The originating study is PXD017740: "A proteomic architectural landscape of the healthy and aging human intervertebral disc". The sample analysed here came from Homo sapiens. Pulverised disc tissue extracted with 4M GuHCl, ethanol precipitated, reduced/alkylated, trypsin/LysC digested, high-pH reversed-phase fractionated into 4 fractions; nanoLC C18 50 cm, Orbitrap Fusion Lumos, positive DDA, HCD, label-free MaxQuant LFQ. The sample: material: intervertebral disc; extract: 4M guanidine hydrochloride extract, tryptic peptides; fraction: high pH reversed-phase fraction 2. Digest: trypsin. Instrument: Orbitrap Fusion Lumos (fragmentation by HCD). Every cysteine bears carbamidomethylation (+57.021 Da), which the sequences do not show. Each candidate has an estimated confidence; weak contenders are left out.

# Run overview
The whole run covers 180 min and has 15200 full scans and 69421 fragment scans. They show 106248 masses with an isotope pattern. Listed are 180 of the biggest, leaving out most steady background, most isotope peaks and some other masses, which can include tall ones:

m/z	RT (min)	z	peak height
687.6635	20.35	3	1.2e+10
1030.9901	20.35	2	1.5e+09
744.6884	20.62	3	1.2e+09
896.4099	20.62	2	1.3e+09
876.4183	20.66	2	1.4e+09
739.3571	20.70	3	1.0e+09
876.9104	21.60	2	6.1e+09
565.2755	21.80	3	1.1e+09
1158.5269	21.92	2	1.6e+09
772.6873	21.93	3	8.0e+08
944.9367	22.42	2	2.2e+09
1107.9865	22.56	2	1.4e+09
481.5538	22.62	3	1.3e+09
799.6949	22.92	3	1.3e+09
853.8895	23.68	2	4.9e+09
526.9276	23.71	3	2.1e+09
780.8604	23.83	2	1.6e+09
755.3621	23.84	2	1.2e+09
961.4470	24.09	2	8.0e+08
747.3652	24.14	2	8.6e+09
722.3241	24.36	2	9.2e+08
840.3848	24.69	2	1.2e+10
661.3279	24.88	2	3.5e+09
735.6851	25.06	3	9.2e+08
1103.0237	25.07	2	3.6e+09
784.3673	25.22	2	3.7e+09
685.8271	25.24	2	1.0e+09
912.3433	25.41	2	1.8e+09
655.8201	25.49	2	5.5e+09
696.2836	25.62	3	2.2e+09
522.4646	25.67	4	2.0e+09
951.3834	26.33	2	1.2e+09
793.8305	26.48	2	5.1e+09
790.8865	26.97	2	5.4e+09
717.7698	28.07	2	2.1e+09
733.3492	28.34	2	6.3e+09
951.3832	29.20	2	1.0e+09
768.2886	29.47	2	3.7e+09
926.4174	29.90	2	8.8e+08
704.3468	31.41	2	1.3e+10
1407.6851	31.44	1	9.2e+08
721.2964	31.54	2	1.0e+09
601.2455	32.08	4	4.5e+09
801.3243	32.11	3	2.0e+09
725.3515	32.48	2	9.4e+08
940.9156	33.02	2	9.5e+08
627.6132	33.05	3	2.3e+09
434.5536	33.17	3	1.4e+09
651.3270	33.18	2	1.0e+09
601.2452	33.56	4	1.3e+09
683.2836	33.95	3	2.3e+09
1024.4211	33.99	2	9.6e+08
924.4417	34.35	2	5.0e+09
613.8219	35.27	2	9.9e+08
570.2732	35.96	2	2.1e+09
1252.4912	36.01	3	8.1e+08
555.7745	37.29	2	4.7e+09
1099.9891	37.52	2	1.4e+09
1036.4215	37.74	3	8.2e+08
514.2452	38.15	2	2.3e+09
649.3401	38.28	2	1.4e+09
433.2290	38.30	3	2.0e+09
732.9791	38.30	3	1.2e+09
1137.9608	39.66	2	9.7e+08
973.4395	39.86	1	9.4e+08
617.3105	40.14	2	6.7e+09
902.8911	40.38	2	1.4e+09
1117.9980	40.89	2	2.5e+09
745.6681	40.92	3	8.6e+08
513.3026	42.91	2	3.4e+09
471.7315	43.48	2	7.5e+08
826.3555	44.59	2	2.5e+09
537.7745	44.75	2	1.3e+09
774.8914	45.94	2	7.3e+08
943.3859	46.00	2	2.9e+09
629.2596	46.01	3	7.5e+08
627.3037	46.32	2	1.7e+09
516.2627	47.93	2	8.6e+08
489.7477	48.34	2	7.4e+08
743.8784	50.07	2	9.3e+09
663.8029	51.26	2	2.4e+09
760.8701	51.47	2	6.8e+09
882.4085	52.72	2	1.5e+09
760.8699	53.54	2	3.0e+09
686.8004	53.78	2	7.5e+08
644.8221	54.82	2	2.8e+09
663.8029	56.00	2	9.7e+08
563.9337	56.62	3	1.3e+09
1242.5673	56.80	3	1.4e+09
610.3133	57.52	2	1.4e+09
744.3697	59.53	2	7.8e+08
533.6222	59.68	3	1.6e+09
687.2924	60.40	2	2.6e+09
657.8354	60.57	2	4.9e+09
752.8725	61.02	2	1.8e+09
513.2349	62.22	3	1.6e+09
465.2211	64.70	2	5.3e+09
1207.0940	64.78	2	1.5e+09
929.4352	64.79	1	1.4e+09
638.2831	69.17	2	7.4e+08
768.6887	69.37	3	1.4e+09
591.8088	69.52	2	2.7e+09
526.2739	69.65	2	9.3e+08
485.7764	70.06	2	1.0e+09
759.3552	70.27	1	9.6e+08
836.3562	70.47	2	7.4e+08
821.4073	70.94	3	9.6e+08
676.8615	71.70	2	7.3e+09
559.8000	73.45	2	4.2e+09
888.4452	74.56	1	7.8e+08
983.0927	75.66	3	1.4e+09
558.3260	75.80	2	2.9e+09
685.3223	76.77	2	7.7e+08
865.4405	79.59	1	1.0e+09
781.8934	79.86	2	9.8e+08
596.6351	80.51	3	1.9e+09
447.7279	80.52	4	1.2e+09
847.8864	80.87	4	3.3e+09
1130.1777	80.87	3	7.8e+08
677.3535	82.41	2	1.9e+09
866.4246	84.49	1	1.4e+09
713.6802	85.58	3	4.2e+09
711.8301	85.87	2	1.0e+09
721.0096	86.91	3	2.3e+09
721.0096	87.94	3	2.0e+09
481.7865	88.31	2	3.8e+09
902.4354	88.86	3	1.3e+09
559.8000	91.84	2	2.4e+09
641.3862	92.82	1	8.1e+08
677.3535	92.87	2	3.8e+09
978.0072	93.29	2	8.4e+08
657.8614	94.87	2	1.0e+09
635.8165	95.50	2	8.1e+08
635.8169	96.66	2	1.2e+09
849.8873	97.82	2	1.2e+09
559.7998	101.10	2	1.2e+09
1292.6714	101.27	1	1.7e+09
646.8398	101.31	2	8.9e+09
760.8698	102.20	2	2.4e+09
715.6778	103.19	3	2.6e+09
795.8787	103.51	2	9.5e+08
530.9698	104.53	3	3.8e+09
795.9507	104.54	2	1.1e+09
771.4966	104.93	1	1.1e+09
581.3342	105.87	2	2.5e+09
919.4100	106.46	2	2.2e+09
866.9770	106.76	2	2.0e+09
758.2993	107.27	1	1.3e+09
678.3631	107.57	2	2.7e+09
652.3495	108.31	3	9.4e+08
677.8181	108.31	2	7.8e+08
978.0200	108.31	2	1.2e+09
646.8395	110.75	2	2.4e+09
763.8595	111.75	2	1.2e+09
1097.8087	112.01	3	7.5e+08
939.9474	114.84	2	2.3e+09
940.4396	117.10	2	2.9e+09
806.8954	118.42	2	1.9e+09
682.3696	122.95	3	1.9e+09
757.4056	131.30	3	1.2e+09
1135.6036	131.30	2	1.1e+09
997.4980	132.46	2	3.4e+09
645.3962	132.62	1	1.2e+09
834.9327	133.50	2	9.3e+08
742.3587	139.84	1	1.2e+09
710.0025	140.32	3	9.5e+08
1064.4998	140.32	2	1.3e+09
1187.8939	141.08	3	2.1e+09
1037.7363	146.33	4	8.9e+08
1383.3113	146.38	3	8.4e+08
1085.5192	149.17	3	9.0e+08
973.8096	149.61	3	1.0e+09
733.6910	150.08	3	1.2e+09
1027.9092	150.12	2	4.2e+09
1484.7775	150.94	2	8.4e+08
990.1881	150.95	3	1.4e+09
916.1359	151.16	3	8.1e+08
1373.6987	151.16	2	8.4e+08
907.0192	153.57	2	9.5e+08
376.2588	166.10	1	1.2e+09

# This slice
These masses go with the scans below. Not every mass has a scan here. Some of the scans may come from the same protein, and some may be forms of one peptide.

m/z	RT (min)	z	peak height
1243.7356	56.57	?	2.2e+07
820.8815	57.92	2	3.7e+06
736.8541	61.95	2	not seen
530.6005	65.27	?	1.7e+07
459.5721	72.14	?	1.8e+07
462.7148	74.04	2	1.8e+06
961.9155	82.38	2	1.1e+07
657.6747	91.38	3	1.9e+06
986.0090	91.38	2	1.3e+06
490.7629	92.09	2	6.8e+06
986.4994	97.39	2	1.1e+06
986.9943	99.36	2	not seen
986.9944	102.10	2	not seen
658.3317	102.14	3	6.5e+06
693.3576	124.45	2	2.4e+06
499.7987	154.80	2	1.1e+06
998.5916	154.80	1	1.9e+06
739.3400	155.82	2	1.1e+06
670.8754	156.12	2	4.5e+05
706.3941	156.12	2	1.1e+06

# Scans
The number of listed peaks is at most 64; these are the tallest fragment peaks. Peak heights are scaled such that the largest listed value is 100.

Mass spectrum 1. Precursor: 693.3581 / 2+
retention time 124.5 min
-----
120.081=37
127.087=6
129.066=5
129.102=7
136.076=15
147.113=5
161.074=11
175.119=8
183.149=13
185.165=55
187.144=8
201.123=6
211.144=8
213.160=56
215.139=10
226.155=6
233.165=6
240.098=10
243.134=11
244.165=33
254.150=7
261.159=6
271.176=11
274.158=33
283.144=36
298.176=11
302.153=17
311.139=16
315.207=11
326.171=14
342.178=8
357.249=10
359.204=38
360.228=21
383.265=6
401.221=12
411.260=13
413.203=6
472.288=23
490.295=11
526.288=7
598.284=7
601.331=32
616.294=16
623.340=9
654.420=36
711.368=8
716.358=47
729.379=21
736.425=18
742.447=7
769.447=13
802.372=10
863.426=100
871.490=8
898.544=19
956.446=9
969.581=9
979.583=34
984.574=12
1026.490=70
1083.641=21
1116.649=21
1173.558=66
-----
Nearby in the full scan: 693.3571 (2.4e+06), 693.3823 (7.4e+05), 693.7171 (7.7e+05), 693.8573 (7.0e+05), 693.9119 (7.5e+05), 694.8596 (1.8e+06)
Peak identities: [(120.081, "imm(F)"), (136.076, "imm(Y)"), (175.119, "y1"), (183.149, "internal-IP-CO"), (185.165, "a2"), (211.144, "internal-IP"), (213.160, "b2"), (233.165, "internal-LF-CO"), (243.134, "internal-EI"), (261.159, "internal-LF"), (283.144, "internal-FY-CO"), (298.176, "internal-IPS"), (311.139, "internal-FY"), (342.178, "y3-NH3"), (359.204, "y3"), (360.228, "b3"), (472.288, "y4"), (601.331, "y5"), (716.358, "y6"), (863.426, "y7"), (1026.490, "y8"), (1173.558, "y9")]
Best match: VLFYFDEIPSR [99%]
Likely interfering peptide: ITSEGQILEQPLDPSLIPK, 3+, precursor 693.38. Ions: y1 147.113, b2 215.139, y2 244.165, y3 357.249, b6 616.294, y6 654.420, b7 729.379, y7 769.447, y9 979.583

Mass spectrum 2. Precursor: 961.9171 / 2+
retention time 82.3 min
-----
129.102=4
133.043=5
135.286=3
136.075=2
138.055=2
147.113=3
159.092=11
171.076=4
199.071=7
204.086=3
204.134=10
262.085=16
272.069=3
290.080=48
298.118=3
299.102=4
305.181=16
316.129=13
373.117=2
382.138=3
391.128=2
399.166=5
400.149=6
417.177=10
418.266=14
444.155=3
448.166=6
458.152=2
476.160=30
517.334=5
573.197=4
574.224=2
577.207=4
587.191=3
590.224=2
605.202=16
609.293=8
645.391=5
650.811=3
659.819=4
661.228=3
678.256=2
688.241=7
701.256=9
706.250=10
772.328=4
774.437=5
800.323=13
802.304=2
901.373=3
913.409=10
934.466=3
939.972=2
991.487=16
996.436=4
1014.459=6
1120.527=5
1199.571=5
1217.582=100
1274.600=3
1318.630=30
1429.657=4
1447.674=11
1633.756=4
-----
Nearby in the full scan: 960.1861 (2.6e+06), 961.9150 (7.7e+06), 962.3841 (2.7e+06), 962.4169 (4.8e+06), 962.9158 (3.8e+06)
Peak identities: [(129.102, "y1-H2O"), (133.043, "a1"), (147.113, "y1"), (159.092, "imm(W)"), (204.134, "y2"), (262.085, "a2"), (272.069, "b2-H2O"), (290.080, "b2"), (298.118, "internal-EW-H2O"), (305.181, "y3"), (316.129, "internal-EW"), (399.166, "internal-WET-H2O"), (417.177, "internal-WET"), (418.266, "y4"), (444.155, "internal-PEGC"), (448.166, "a3"), (458.152, "b3-H2O"), (476.160, "b3"), (517.334, "y5"), (573.197, "internal-PEGCE"), (577.207, "a4"), (587.191, "b4-H2O"), (605.202, "b4"), (609.293, "y11^2"), (645.391, "y6"), (650.811, "y12-H2O^2"), (659.819, "y12^2"), (678.256, "a5"), (688.241, "b5-H2O"), (701.256, "internal-PEGCEQ"), (706.250, "b5"), (774.437, "y7"), (934.466, "y8"), (991.487, "y9"), (1120.527, "y10"), (1199.571, "y11-H2O"), (1217.582, "y11"), (1318.630, "y12"), (1429.657, "y13-H2O"), (1447.674, "y13"), (1633.756, "y14")]
Best match: CEWETPEGCEQVLTGK [99%]

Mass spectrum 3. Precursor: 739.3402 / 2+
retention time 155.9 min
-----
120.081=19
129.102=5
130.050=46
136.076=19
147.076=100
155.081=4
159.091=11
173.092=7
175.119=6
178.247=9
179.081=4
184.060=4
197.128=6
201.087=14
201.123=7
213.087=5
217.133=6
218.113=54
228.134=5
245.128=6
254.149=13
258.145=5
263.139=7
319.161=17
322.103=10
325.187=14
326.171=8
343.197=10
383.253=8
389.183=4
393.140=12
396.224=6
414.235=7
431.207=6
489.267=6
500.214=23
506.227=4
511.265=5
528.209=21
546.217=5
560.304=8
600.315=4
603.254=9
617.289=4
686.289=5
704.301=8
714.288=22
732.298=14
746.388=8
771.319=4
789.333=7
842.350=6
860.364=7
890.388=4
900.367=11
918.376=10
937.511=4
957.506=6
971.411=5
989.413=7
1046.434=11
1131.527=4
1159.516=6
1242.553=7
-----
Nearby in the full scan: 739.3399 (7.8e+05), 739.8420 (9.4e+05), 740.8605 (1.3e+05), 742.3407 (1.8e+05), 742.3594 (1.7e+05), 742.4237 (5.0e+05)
Peak identities: [(120.081, "imm(F)"), (130.050, "y1-NH3"), (147.076, "y1"), (155.081, "internal-GP"), (159.091, "imm(W)"), (173.092, "internal-TA"), (201.087, "y2-NH3"), (217.133, "internal-PF-CO"), (218.113, "y2"), (245.128, "internal-PF"), (319.161, "y3"), (343.197, "internal-AGLT"), (414.235, "y4-H2O"), (431.207, "internal-PFW"), (489.267, "y5"), (528.209, "b5-H2O"), (546.217, "b5"), (560.304, "y6"), (617.289, "internal-PFWW"), (704.301, "a6"), (714.288, "b6-H2O"), (732.298, "b6"), (746.388, "y7"), (890.388, "a7"), (900.367, "b7-H2O"), (918.376, "b7"), (971.411, "b8-H2O"), (989.413, "b8"), (1046.434, "b9"), (1131.527, "a10"), (1159.516, "b10"), (1242.553, "b11-H2O")]
Best match: EDGPFWWAGLTAQ [99%]

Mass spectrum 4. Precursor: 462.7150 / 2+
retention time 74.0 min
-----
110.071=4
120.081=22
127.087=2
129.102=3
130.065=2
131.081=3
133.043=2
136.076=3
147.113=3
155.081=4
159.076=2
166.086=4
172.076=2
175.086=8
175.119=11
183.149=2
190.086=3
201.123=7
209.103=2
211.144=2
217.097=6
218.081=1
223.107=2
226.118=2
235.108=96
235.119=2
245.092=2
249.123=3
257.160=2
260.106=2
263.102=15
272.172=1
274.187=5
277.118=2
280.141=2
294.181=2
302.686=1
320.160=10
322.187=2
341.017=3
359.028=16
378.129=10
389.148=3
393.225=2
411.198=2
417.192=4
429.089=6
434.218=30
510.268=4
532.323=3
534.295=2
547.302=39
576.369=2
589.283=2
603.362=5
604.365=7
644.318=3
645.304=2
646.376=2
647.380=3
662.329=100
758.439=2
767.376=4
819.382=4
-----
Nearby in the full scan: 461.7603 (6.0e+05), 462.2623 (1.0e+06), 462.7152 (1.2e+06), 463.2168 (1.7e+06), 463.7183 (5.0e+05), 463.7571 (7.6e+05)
Peak identities: [(120.081, "imm(F)"), (133.043, "imm(C(cam))"), (175.119, "y1"), (235.108, "a2"), (245.092, "b2-H2O"), (257.160, "y2-NH3"), (260.106, "internal-CV"), (263.102, "b2"), (274.187, "y2"), (378.129, "b3"), (389.148, "internal-DIC"), (417.192, "y3-NH3"), (434.218, "y3"), (547.302, "y4"), (644.318, "y5-H2O"), (645.304, "y5-NH3"), (662.329, "y5")]
Best match: DFDICVR [99%]

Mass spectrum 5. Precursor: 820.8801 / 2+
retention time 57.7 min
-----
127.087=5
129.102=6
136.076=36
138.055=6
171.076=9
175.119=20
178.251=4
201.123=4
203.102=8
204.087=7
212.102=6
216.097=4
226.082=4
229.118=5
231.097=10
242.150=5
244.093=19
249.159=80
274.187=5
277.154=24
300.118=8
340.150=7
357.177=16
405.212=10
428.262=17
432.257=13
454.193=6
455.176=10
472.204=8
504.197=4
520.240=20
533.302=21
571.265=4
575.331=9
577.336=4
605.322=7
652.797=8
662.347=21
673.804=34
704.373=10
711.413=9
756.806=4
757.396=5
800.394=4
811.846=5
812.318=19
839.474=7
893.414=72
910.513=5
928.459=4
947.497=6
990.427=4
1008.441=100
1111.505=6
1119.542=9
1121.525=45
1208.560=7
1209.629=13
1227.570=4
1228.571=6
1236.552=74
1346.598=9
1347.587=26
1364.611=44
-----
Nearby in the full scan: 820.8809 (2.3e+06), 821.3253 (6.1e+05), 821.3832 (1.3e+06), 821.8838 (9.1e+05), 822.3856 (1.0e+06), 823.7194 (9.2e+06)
Peak identities: [(136.076, "imm(Y)"), (175.119, "y1"), (201.123, "internal-TV"), (203.102, "internal-ET-CO"), (216.097, "internal-QD-CO"), (229.118, "internal-DL"), (231.097, "internal-ET"), (242.150, "internal-IQ"), (244.093, "internal-QD"), (249.159, "a2"), (274.187, "y2"), (277.154, "b2"), (357.177, "internal-IQD"), (405.212, "b3"), (432.257, "y4"), (472.204, "internal-QDLD"), (520.240, "b4"), (533.302, "y5"), (662.347, "y6"), (673.804, "y12-H2O^2"), (893.414, "y8"), (990.427, "y9-H2O"), (1008.441, "y9"), (1121.525, "y10"), (1236.552, "y11"), (1346.598, "y12-H2O"), (1347.587, "y12-NH3"), (1364.611, "y12")]
Best match: YIQDLDACETGTVR [99%]

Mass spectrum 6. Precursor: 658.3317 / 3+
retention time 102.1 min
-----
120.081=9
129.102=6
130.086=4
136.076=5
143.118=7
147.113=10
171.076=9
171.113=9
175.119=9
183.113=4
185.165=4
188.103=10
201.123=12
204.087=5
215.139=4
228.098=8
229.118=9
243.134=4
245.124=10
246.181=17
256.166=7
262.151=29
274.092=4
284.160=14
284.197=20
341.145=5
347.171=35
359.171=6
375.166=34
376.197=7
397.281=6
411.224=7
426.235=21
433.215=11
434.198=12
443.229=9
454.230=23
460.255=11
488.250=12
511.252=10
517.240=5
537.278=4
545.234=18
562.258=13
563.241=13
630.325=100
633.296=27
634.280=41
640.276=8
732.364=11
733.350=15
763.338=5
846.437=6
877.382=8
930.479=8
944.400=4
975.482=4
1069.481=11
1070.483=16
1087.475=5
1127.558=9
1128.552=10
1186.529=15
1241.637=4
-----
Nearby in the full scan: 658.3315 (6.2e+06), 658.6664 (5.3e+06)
Peak identities: [(143.118, "a2"), (171.113, "b2"), (175.119, "y1"), (245.124, "y2-NH3"), (262.151, "y2"), (284.197, "b3"), (359.171, "y3-H2O"), (397.281, "b4"), (434.198, "y4"), (545.234, "y5-H2O"), (563.241, "y5"), (634.280, "y6"), (733.350, "y7"), (846.437, "y8"), (975.482, "y9"), (1127.558, "b11"), (1128.552, "b11 M+1")]
Best match: AVILQGSN(deam)DVELVAEGN(deam)SR [75%] or AVILQ(deam)GSNDVELVAEGN(deam)SR [25%]

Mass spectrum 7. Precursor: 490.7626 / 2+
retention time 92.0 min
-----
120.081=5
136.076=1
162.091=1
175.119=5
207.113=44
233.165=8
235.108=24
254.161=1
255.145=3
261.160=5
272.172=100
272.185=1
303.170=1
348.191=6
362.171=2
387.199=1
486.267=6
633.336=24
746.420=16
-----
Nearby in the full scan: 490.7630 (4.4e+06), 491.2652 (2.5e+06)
Peak identities: [(120.081, "imm(F)"), (175.119, "y1"), (207.113, "a2"), (233.165, "internal-FI-CO"), (235.108, "b2"), (254.161, "y2-H2O"), (255.145, "y2-NH3"), (261.160, "internal-FI"), (272.172, "y2"), (348.191, "b3"), (362.171, "internal-FVD"), (387.199, "y3"), (486.267, "y4"), (633.336, "y5"), (746.420, "y6")]
Best match: SFIFVDPR [99%]

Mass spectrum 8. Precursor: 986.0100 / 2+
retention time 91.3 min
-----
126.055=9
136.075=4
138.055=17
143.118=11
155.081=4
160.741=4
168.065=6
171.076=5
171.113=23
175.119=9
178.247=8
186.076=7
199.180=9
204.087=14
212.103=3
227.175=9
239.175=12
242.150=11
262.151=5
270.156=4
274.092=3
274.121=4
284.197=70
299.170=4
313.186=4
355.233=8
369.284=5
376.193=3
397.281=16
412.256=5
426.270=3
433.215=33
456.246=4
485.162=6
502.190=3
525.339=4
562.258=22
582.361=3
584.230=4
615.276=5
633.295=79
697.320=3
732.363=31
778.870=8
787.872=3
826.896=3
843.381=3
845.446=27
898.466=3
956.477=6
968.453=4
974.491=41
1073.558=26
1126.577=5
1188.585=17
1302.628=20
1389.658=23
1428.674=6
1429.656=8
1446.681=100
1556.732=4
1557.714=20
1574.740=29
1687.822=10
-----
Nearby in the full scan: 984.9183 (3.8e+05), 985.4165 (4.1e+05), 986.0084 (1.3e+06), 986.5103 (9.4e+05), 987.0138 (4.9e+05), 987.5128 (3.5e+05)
Peak identities: [(143.118, "a2"), (171.113, "b2"), (175.119, "y1"), (199.180, "internal-IL-CO"), (227.175, "internal-IL"), (242.150, "internal-LQ"), (262.151, "y2"), (284.197, "b3"), (299.170, "internal-LQG"), (355.233, "internal-ILQ"), (369.284, "a4"), (376.193, "y3"), (397.281, "b4"), (412.256, "internal-ILQG"), (433.215, "y4"), (525.339, "b5"), (562.258, "y5"), (582.361, "b6"), (633.295, "y6"), (732.363, "y7"), (778.870, "y15-H2O^2"), (787.872, "y15^2"), (845.446, "y8"), (898.466, "b9"), (956.477, "y9-H2O"), (974.491, "y9"), (1073.558, "y10"), (1126.577, "b11"), (1188.585, "y11"), (1302.628, "y12"), (1389.658, "y13"), (1428.674, "y14-H2O"), (1429.656, "y14-NH3"), (1446.681, "y14"), (1556.732, "y15-H2O"), (1557.714, "y15-NH3"), (1574.740, "y15"), (1687.822, "y16")]
Best match: AVILQGSNDVELVAEGNSR [99%]

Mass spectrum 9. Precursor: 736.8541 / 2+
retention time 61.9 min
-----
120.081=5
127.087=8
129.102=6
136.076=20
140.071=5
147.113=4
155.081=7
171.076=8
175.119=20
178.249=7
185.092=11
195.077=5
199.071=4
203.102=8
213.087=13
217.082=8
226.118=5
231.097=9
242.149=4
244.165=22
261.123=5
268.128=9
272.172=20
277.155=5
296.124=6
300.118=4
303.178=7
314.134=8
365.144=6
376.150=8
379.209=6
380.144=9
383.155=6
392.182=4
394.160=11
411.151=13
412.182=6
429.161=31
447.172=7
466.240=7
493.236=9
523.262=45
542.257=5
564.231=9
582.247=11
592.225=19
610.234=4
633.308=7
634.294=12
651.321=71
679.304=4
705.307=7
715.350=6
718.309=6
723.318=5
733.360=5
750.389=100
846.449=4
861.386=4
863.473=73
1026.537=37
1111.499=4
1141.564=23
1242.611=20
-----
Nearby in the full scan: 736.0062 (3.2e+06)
Peak identities: [(136.076, "imm(Y)"), (175.119, "y1"), (199.071, "internal-TD-H2O"), (203.102, "a2"), (213.087, "b2-H2O"), (217.082, "internal-TD"), (231.097, "b2"), (277.155, "internal-YL"), (303.178, "y2"), (314.134, "b3-H2O"), (380.144, "internal-TDY"), (392.182, "internal-DYL"), (429.161, "b4-H2O"), (447.172, "b4"), (466.240, "y3"), (523.262, "y4"), (592.225, "b5-H2O"), (610.234, "b5"), (634.294, "y5-NH3"), (651.321, "y5"), (705.307, "b6-H2O"), (723.318, "b6"), (733.360, "y6-NH3"), (750.389, "y6"), (846.449, "y7-NH3"), (863.473, "y7"), (1026.537, "y8"), (1141.564, "y9"), (1242.611, "y10")]
Best match: ETTDYLVQGYQR [99%]

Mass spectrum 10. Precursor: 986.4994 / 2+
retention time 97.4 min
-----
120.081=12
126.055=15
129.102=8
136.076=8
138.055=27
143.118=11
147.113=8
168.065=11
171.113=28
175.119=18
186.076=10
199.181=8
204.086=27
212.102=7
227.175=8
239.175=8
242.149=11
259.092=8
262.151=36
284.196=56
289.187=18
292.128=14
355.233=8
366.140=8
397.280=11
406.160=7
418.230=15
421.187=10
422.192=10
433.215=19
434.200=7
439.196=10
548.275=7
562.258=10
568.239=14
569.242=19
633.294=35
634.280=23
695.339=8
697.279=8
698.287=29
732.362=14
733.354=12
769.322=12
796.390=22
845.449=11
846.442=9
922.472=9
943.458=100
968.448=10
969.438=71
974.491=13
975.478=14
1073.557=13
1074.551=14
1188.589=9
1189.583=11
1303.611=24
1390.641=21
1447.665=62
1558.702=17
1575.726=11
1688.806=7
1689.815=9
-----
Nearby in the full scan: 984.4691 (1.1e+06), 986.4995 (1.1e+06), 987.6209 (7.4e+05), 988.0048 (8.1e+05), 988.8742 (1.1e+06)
Against scan 8, this peptide measures about 0.98 Da heavier. Shared peaks include that scan's y4, y5, y6, y7, y8, y9, y10 and y11. Shifted by that mass: scan 8's y12 to 1303.611, y13 to 1390.641, y14 to 1447.665, y15 to 1575.726, y16 to 1688.806.
Peak identities: [(143.118, "a2"), (171.113, "b2"), (175.119, "y1"), (262.151, "y2"), (284.196, "b3"), (355.233, "internal-ILQ"), (397.280, "b4"), (433.215, "y4"), (562.258, "y5"), (633.294, "y6"), (732.362, "y7"), (845.449, "y8"), (974.491, "y9"), (1073.557, "y10"), (1188.589, "y11"), (1189.583, "y11 M+1"), (1303.611, "y12"), (1390.641, "y13"), (1447.665, "y14"), (1558.702, "y15-NH3"), (1575.726, "y15"), (1688.806, "y16"), (1689.815, "y16 M+1")]
Best match: AVILQGSN(deam)DVELVAEGNSR [98%]

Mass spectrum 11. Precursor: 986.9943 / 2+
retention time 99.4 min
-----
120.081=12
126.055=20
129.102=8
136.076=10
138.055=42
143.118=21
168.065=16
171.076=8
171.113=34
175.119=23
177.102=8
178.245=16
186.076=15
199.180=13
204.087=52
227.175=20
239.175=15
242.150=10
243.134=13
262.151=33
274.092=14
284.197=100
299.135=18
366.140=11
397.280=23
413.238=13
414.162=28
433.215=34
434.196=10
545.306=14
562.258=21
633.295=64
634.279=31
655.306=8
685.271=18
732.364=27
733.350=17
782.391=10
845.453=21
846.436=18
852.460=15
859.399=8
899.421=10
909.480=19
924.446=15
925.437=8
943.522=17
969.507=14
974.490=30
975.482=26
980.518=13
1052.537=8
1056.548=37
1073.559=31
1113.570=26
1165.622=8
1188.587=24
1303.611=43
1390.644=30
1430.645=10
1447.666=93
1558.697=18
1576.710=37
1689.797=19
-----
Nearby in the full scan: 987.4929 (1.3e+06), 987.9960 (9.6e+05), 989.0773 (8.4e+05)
Compared with scan 10, this peptide measures about 0.99 Da heavier. The peaks in common include that scan's y7, y8, y9, y10, y11, y12, y13 and y14. Shifted by that mass: scan 10's y15 to 1576.710, y16 to 1689.797.
Peak identities: [(143.118, "a2"), (171.113, "b2"), (175.119, "y1"), (199.180, "internal-IL-CO"), (227.175, "internal-IL"), (243.134, "internal-LQ(deam)"), (262.151, "y2"), (284.197, "b3"), (397.280, "b4"), (413.238, "internal-ILQ(deam)G"), (433.215, "y4"), (562.258, "y5"), (633.295, "y6"), (732.364, "y7"), (845.453, "y8"), (974.490, "y9"), (1073.559, "y10"), (1188.587, "y11"), (1303.611, "y12"), (1390.644, "y13"), (1430.645, "y14-NH3"), (1447.666, "y14"), (1558.697, "y15-H2O"), (1576.710, "y15"), (1689.797, "y16")]
Best match: AVILQ(deam)GSN(deam)DVELVAEGNSR [99%]

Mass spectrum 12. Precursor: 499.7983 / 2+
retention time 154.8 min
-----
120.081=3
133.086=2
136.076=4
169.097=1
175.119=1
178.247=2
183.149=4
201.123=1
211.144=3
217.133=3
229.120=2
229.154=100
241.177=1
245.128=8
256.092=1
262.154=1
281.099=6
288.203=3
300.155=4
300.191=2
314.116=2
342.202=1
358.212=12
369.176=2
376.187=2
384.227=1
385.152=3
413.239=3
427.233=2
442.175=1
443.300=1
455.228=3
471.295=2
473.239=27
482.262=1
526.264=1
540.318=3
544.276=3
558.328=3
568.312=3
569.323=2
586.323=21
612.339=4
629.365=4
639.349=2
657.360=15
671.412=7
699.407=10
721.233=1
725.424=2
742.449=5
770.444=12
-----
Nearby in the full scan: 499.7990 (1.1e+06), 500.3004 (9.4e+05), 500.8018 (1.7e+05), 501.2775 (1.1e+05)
Peak identities: [(120.081, "imm(F)"), (169.097, "internal-AP"), (183.149, "a2"), (201.123, "internal-LD-CO"), (211.144, "b2"), (217.133, "internal-PF-CO"), (229.120, "internal-LD"), (229.154, "y2"), (245.128, "internal-PF"), (300.155, "internal-DIA"), (300.191, "y3"), (342.202, "internal-LDI"), (358.212, "b3"), (376.187, "internal-FLD"), (413.239, "internal-LDIA"), (443.300, "a4"), (471.295, "b4"), (473.239, "internal-PFLD"), (558.328, "a5"), (568.312, "b5-H2O"), (586.323, "b5"), (657.360, "internal-PFLDIA"), (671.412, "a6"), (699.407, "b6"), (742.449, "a7"), (770.444, "b7")]
Best match: LPFLDIAPL [99%]

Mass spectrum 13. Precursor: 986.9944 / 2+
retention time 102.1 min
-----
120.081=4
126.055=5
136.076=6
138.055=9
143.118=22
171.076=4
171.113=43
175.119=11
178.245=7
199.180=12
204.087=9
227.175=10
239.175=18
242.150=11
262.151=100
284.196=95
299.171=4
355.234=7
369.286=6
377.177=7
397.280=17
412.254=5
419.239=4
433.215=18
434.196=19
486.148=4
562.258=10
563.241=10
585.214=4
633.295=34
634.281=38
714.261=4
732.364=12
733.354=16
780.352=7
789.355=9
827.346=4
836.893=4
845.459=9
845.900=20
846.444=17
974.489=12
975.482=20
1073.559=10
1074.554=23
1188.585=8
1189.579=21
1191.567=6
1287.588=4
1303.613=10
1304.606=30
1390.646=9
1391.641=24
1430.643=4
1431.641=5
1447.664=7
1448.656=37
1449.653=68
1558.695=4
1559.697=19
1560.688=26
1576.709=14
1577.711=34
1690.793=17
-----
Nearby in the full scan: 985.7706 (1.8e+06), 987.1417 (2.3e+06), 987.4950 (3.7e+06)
The same precursor as scan 11, but 3 min later. A modification may sit on another residue here, which would move the fragments between the two sites. Shared peaks include scan 11's b2, b3, b4, y1, y2 and y15.
Peak identities: [(143.118, "a2"), (171.113, "b2"), (175.119, "y1"), (199.180, "internal-IL-CO"), (227.175, "internal-IL"), (242.150, "internal-LQ"), (262.151, "y2"), (284.196, "b3"), (299.171, "internal-LQG"), (355.234, "internal-ILQ"), (369.286, "a4"), (377.177, "y3"), (397.280, "b4"), (412.254, "internal-ILQG"), (434.196, "y4"), (563.241, "y5"), (634.281, "y6"), (733.354, "y7"), (780.352, "y15-NH3^2"), (836.893, "y16-NH3^2"), (846.444, "y8"), (975.482, "y9"), (1074.554, "y10"), (1189.579, "y11"), (1287.588, "y12-NH3"), (1304.606, "y12"), (1391.641, "y13"), (1430.643, "y14-H2O"), (1431.641, "y14-NH3"), (1448.656, "y14"), (1558.695, "y15-H2O"), (1559.697, "y15-NH3"), (1560.688, "y15-NH3 M+1"), (1576.709, "y15")]
Best match: AVILQGSN(deam)DVELVAEGN(deam)SR [98%]

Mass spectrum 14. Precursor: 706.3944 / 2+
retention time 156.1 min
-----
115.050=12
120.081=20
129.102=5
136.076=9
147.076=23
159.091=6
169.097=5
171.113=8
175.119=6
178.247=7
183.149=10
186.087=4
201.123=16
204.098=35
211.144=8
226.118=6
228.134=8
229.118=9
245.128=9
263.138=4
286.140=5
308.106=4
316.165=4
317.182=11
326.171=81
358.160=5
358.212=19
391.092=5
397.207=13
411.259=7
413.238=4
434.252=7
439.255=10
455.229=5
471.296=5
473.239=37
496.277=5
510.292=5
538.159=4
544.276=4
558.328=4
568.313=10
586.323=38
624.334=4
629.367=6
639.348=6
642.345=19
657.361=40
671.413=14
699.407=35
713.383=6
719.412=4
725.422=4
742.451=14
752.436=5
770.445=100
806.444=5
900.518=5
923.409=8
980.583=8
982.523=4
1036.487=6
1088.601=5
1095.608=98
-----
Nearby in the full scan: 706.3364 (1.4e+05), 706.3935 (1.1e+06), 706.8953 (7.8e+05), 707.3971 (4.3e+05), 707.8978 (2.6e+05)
Relative to scan 12, the neutral mass is about 413.19 Da heavier. Shared peaks include scan 12's b2, b3, b4, b5, b6 and b7. Moved by the same mass: that scan's y2 to 642.345 (y7 here), y3 to 713.383 (y8 here).
Peak identities: [(115.050, "internal-GG"), (120.081, "imm(F)"), (147.076, "y2"), (169.097, "internal-AP"), (171.113, "internal-IG"), (183.149, "a2"), (186.087, "y3-H2O"), (201.123, "internal-LD-CO"), (204.098, "y3"), (211.144, "b2"), (228.134, "internal-IGG"), (229.118, "internal-LD"), (245.128, "internal-PF"), (286.140, "internal-DIG"), (317.182, "y4"), (326.171, "internal-PLD"), (358.212, "b3"), (397.207, "internal-DIAP"), (413.238, "internal-LDIA"), (439.255, "internal-PLDI"), (471.296, "b4"), (473.239, "internal-PFLD"), (496.277, "internal-PLDIG"), (558.328, "a5"), (568.313, "b5-H2O"), (586.323, "b5"), (624.334, "y7-H2O"), (642.345, "y7"), (657.361, "internal-PFLDIA"), (671.413, "a6"), (699.407, "b6"), (713.383, "y8"), (742.451, "a7"), (752.436, "b7-H2O"), (770.445, "b7"), (980.583, "b9"), (1095.608, "b10")]
Best match: LPFLDIAPLDIGGA [99%]

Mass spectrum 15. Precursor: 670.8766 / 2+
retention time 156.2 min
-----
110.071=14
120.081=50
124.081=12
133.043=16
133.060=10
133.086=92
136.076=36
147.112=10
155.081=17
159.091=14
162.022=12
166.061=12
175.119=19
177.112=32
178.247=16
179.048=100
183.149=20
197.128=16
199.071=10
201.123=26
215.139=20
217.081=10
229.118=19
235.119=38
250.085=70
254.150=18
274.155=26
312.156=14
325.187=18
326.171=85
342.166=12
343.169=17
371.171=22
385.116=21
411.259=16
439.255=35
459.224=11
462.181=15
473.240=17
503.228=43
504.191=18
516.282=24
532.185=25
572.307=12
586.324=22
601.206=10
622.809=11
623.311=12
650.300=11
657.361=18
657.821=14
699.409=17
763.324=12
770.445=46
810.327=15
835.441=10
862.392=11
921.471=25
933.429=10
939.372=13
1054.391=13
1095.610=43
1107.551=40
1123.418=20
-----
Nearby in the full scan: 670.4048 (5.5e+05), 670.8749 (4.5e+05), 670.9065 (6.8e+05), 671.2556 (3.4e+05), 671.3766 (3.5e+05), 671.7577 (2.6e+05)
Compared with scan 14, the neutral mass is about 71.04 Da lighter. The two peak together, so the shorter may have broken off the longer in the ion source. The peaks in common include scan 14's b5, b6, b7 and b10. Moved by the same mass: that scan's y3 to 133.060 (y2 here).
Peak identities: [(120.081, "imm(F)"), (133.060, "y2"), (183.149, "a2"), (586.324, "b5"), (699.409, "b6"), (770.445, "b7"), (1095.610, "b10")]
Best match: LPFLDIAPLDIGG [80%] or something else [20%]

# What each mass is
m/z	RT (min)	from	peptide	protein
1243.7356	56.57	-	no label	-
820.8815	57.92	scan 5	YIQDLDACETGTVR	CPAMD8
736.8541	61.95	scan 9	ETTDYLVQGYQR	CPAMD8
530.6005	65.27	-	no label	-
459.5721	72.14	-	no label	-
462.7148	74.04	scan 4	DFDICVR	CPAMD8
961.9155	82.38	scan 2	CEWETPEGCEQVLTGK	C4BPA
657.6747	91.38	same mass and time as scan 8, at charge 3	AVILQGSNDVELVAEGNSR	COL1A2
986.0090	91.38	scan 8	AVILQGSNDVELVAEGNSR	COL1A2
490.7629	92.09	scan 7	SFIFVDPR	CPAMD8
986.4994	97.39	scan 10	AVILQGSN(deam)DVELVAEGNSR	COL1A2
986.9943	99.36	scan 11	AVILQ(deam)GSN(deam)DVELVAEGNSR	COL1A2
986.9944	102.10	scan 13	AVILQGSN(deam)DVELVAEGN(deam)SR	COL1A2
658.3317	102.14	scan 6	AVILQGSN(deam)DVELVAEGN(deam)SR (site uncertain)	COL1A2
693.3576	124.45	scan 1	VLFYFDEIPSR	CPAMD8
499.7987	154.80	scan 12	LPFLDIAPL	COL1A2
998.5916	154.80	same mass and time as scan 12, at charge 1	LPFLDIAPL	COL1A2
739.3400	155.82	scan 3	EDGPFWWAGLTAQ	CPAMD8
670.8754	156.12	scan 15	LPFLDIAPLDIGG (uncertain)	COL1A2, if the peptide is right
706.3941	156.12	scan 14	LPFLDIAPLDIGGA	COL1A2

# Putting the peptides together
- Scans 1, 3, 4, 5, 7 and 9: 6 peptides of C3 and PZP-like alpha-2-macroglobulin domain-containing protein 8 (CPAMD8, Q8IZJ3). These scans cover residues 238-251, 295-301, 655-667, 1175-1186, 1224-1231 and 1610-1620 of its 1885 residues.
- Scans 6, 8, 10, 11, 12, 13 and 14: 3 peptides of Collagen alpha-2(I) chain (COL1A2, P08123). These scans cover residues 1289-1307 and 1339-1352 of its 1366 residues. Scan 15 may belong here too.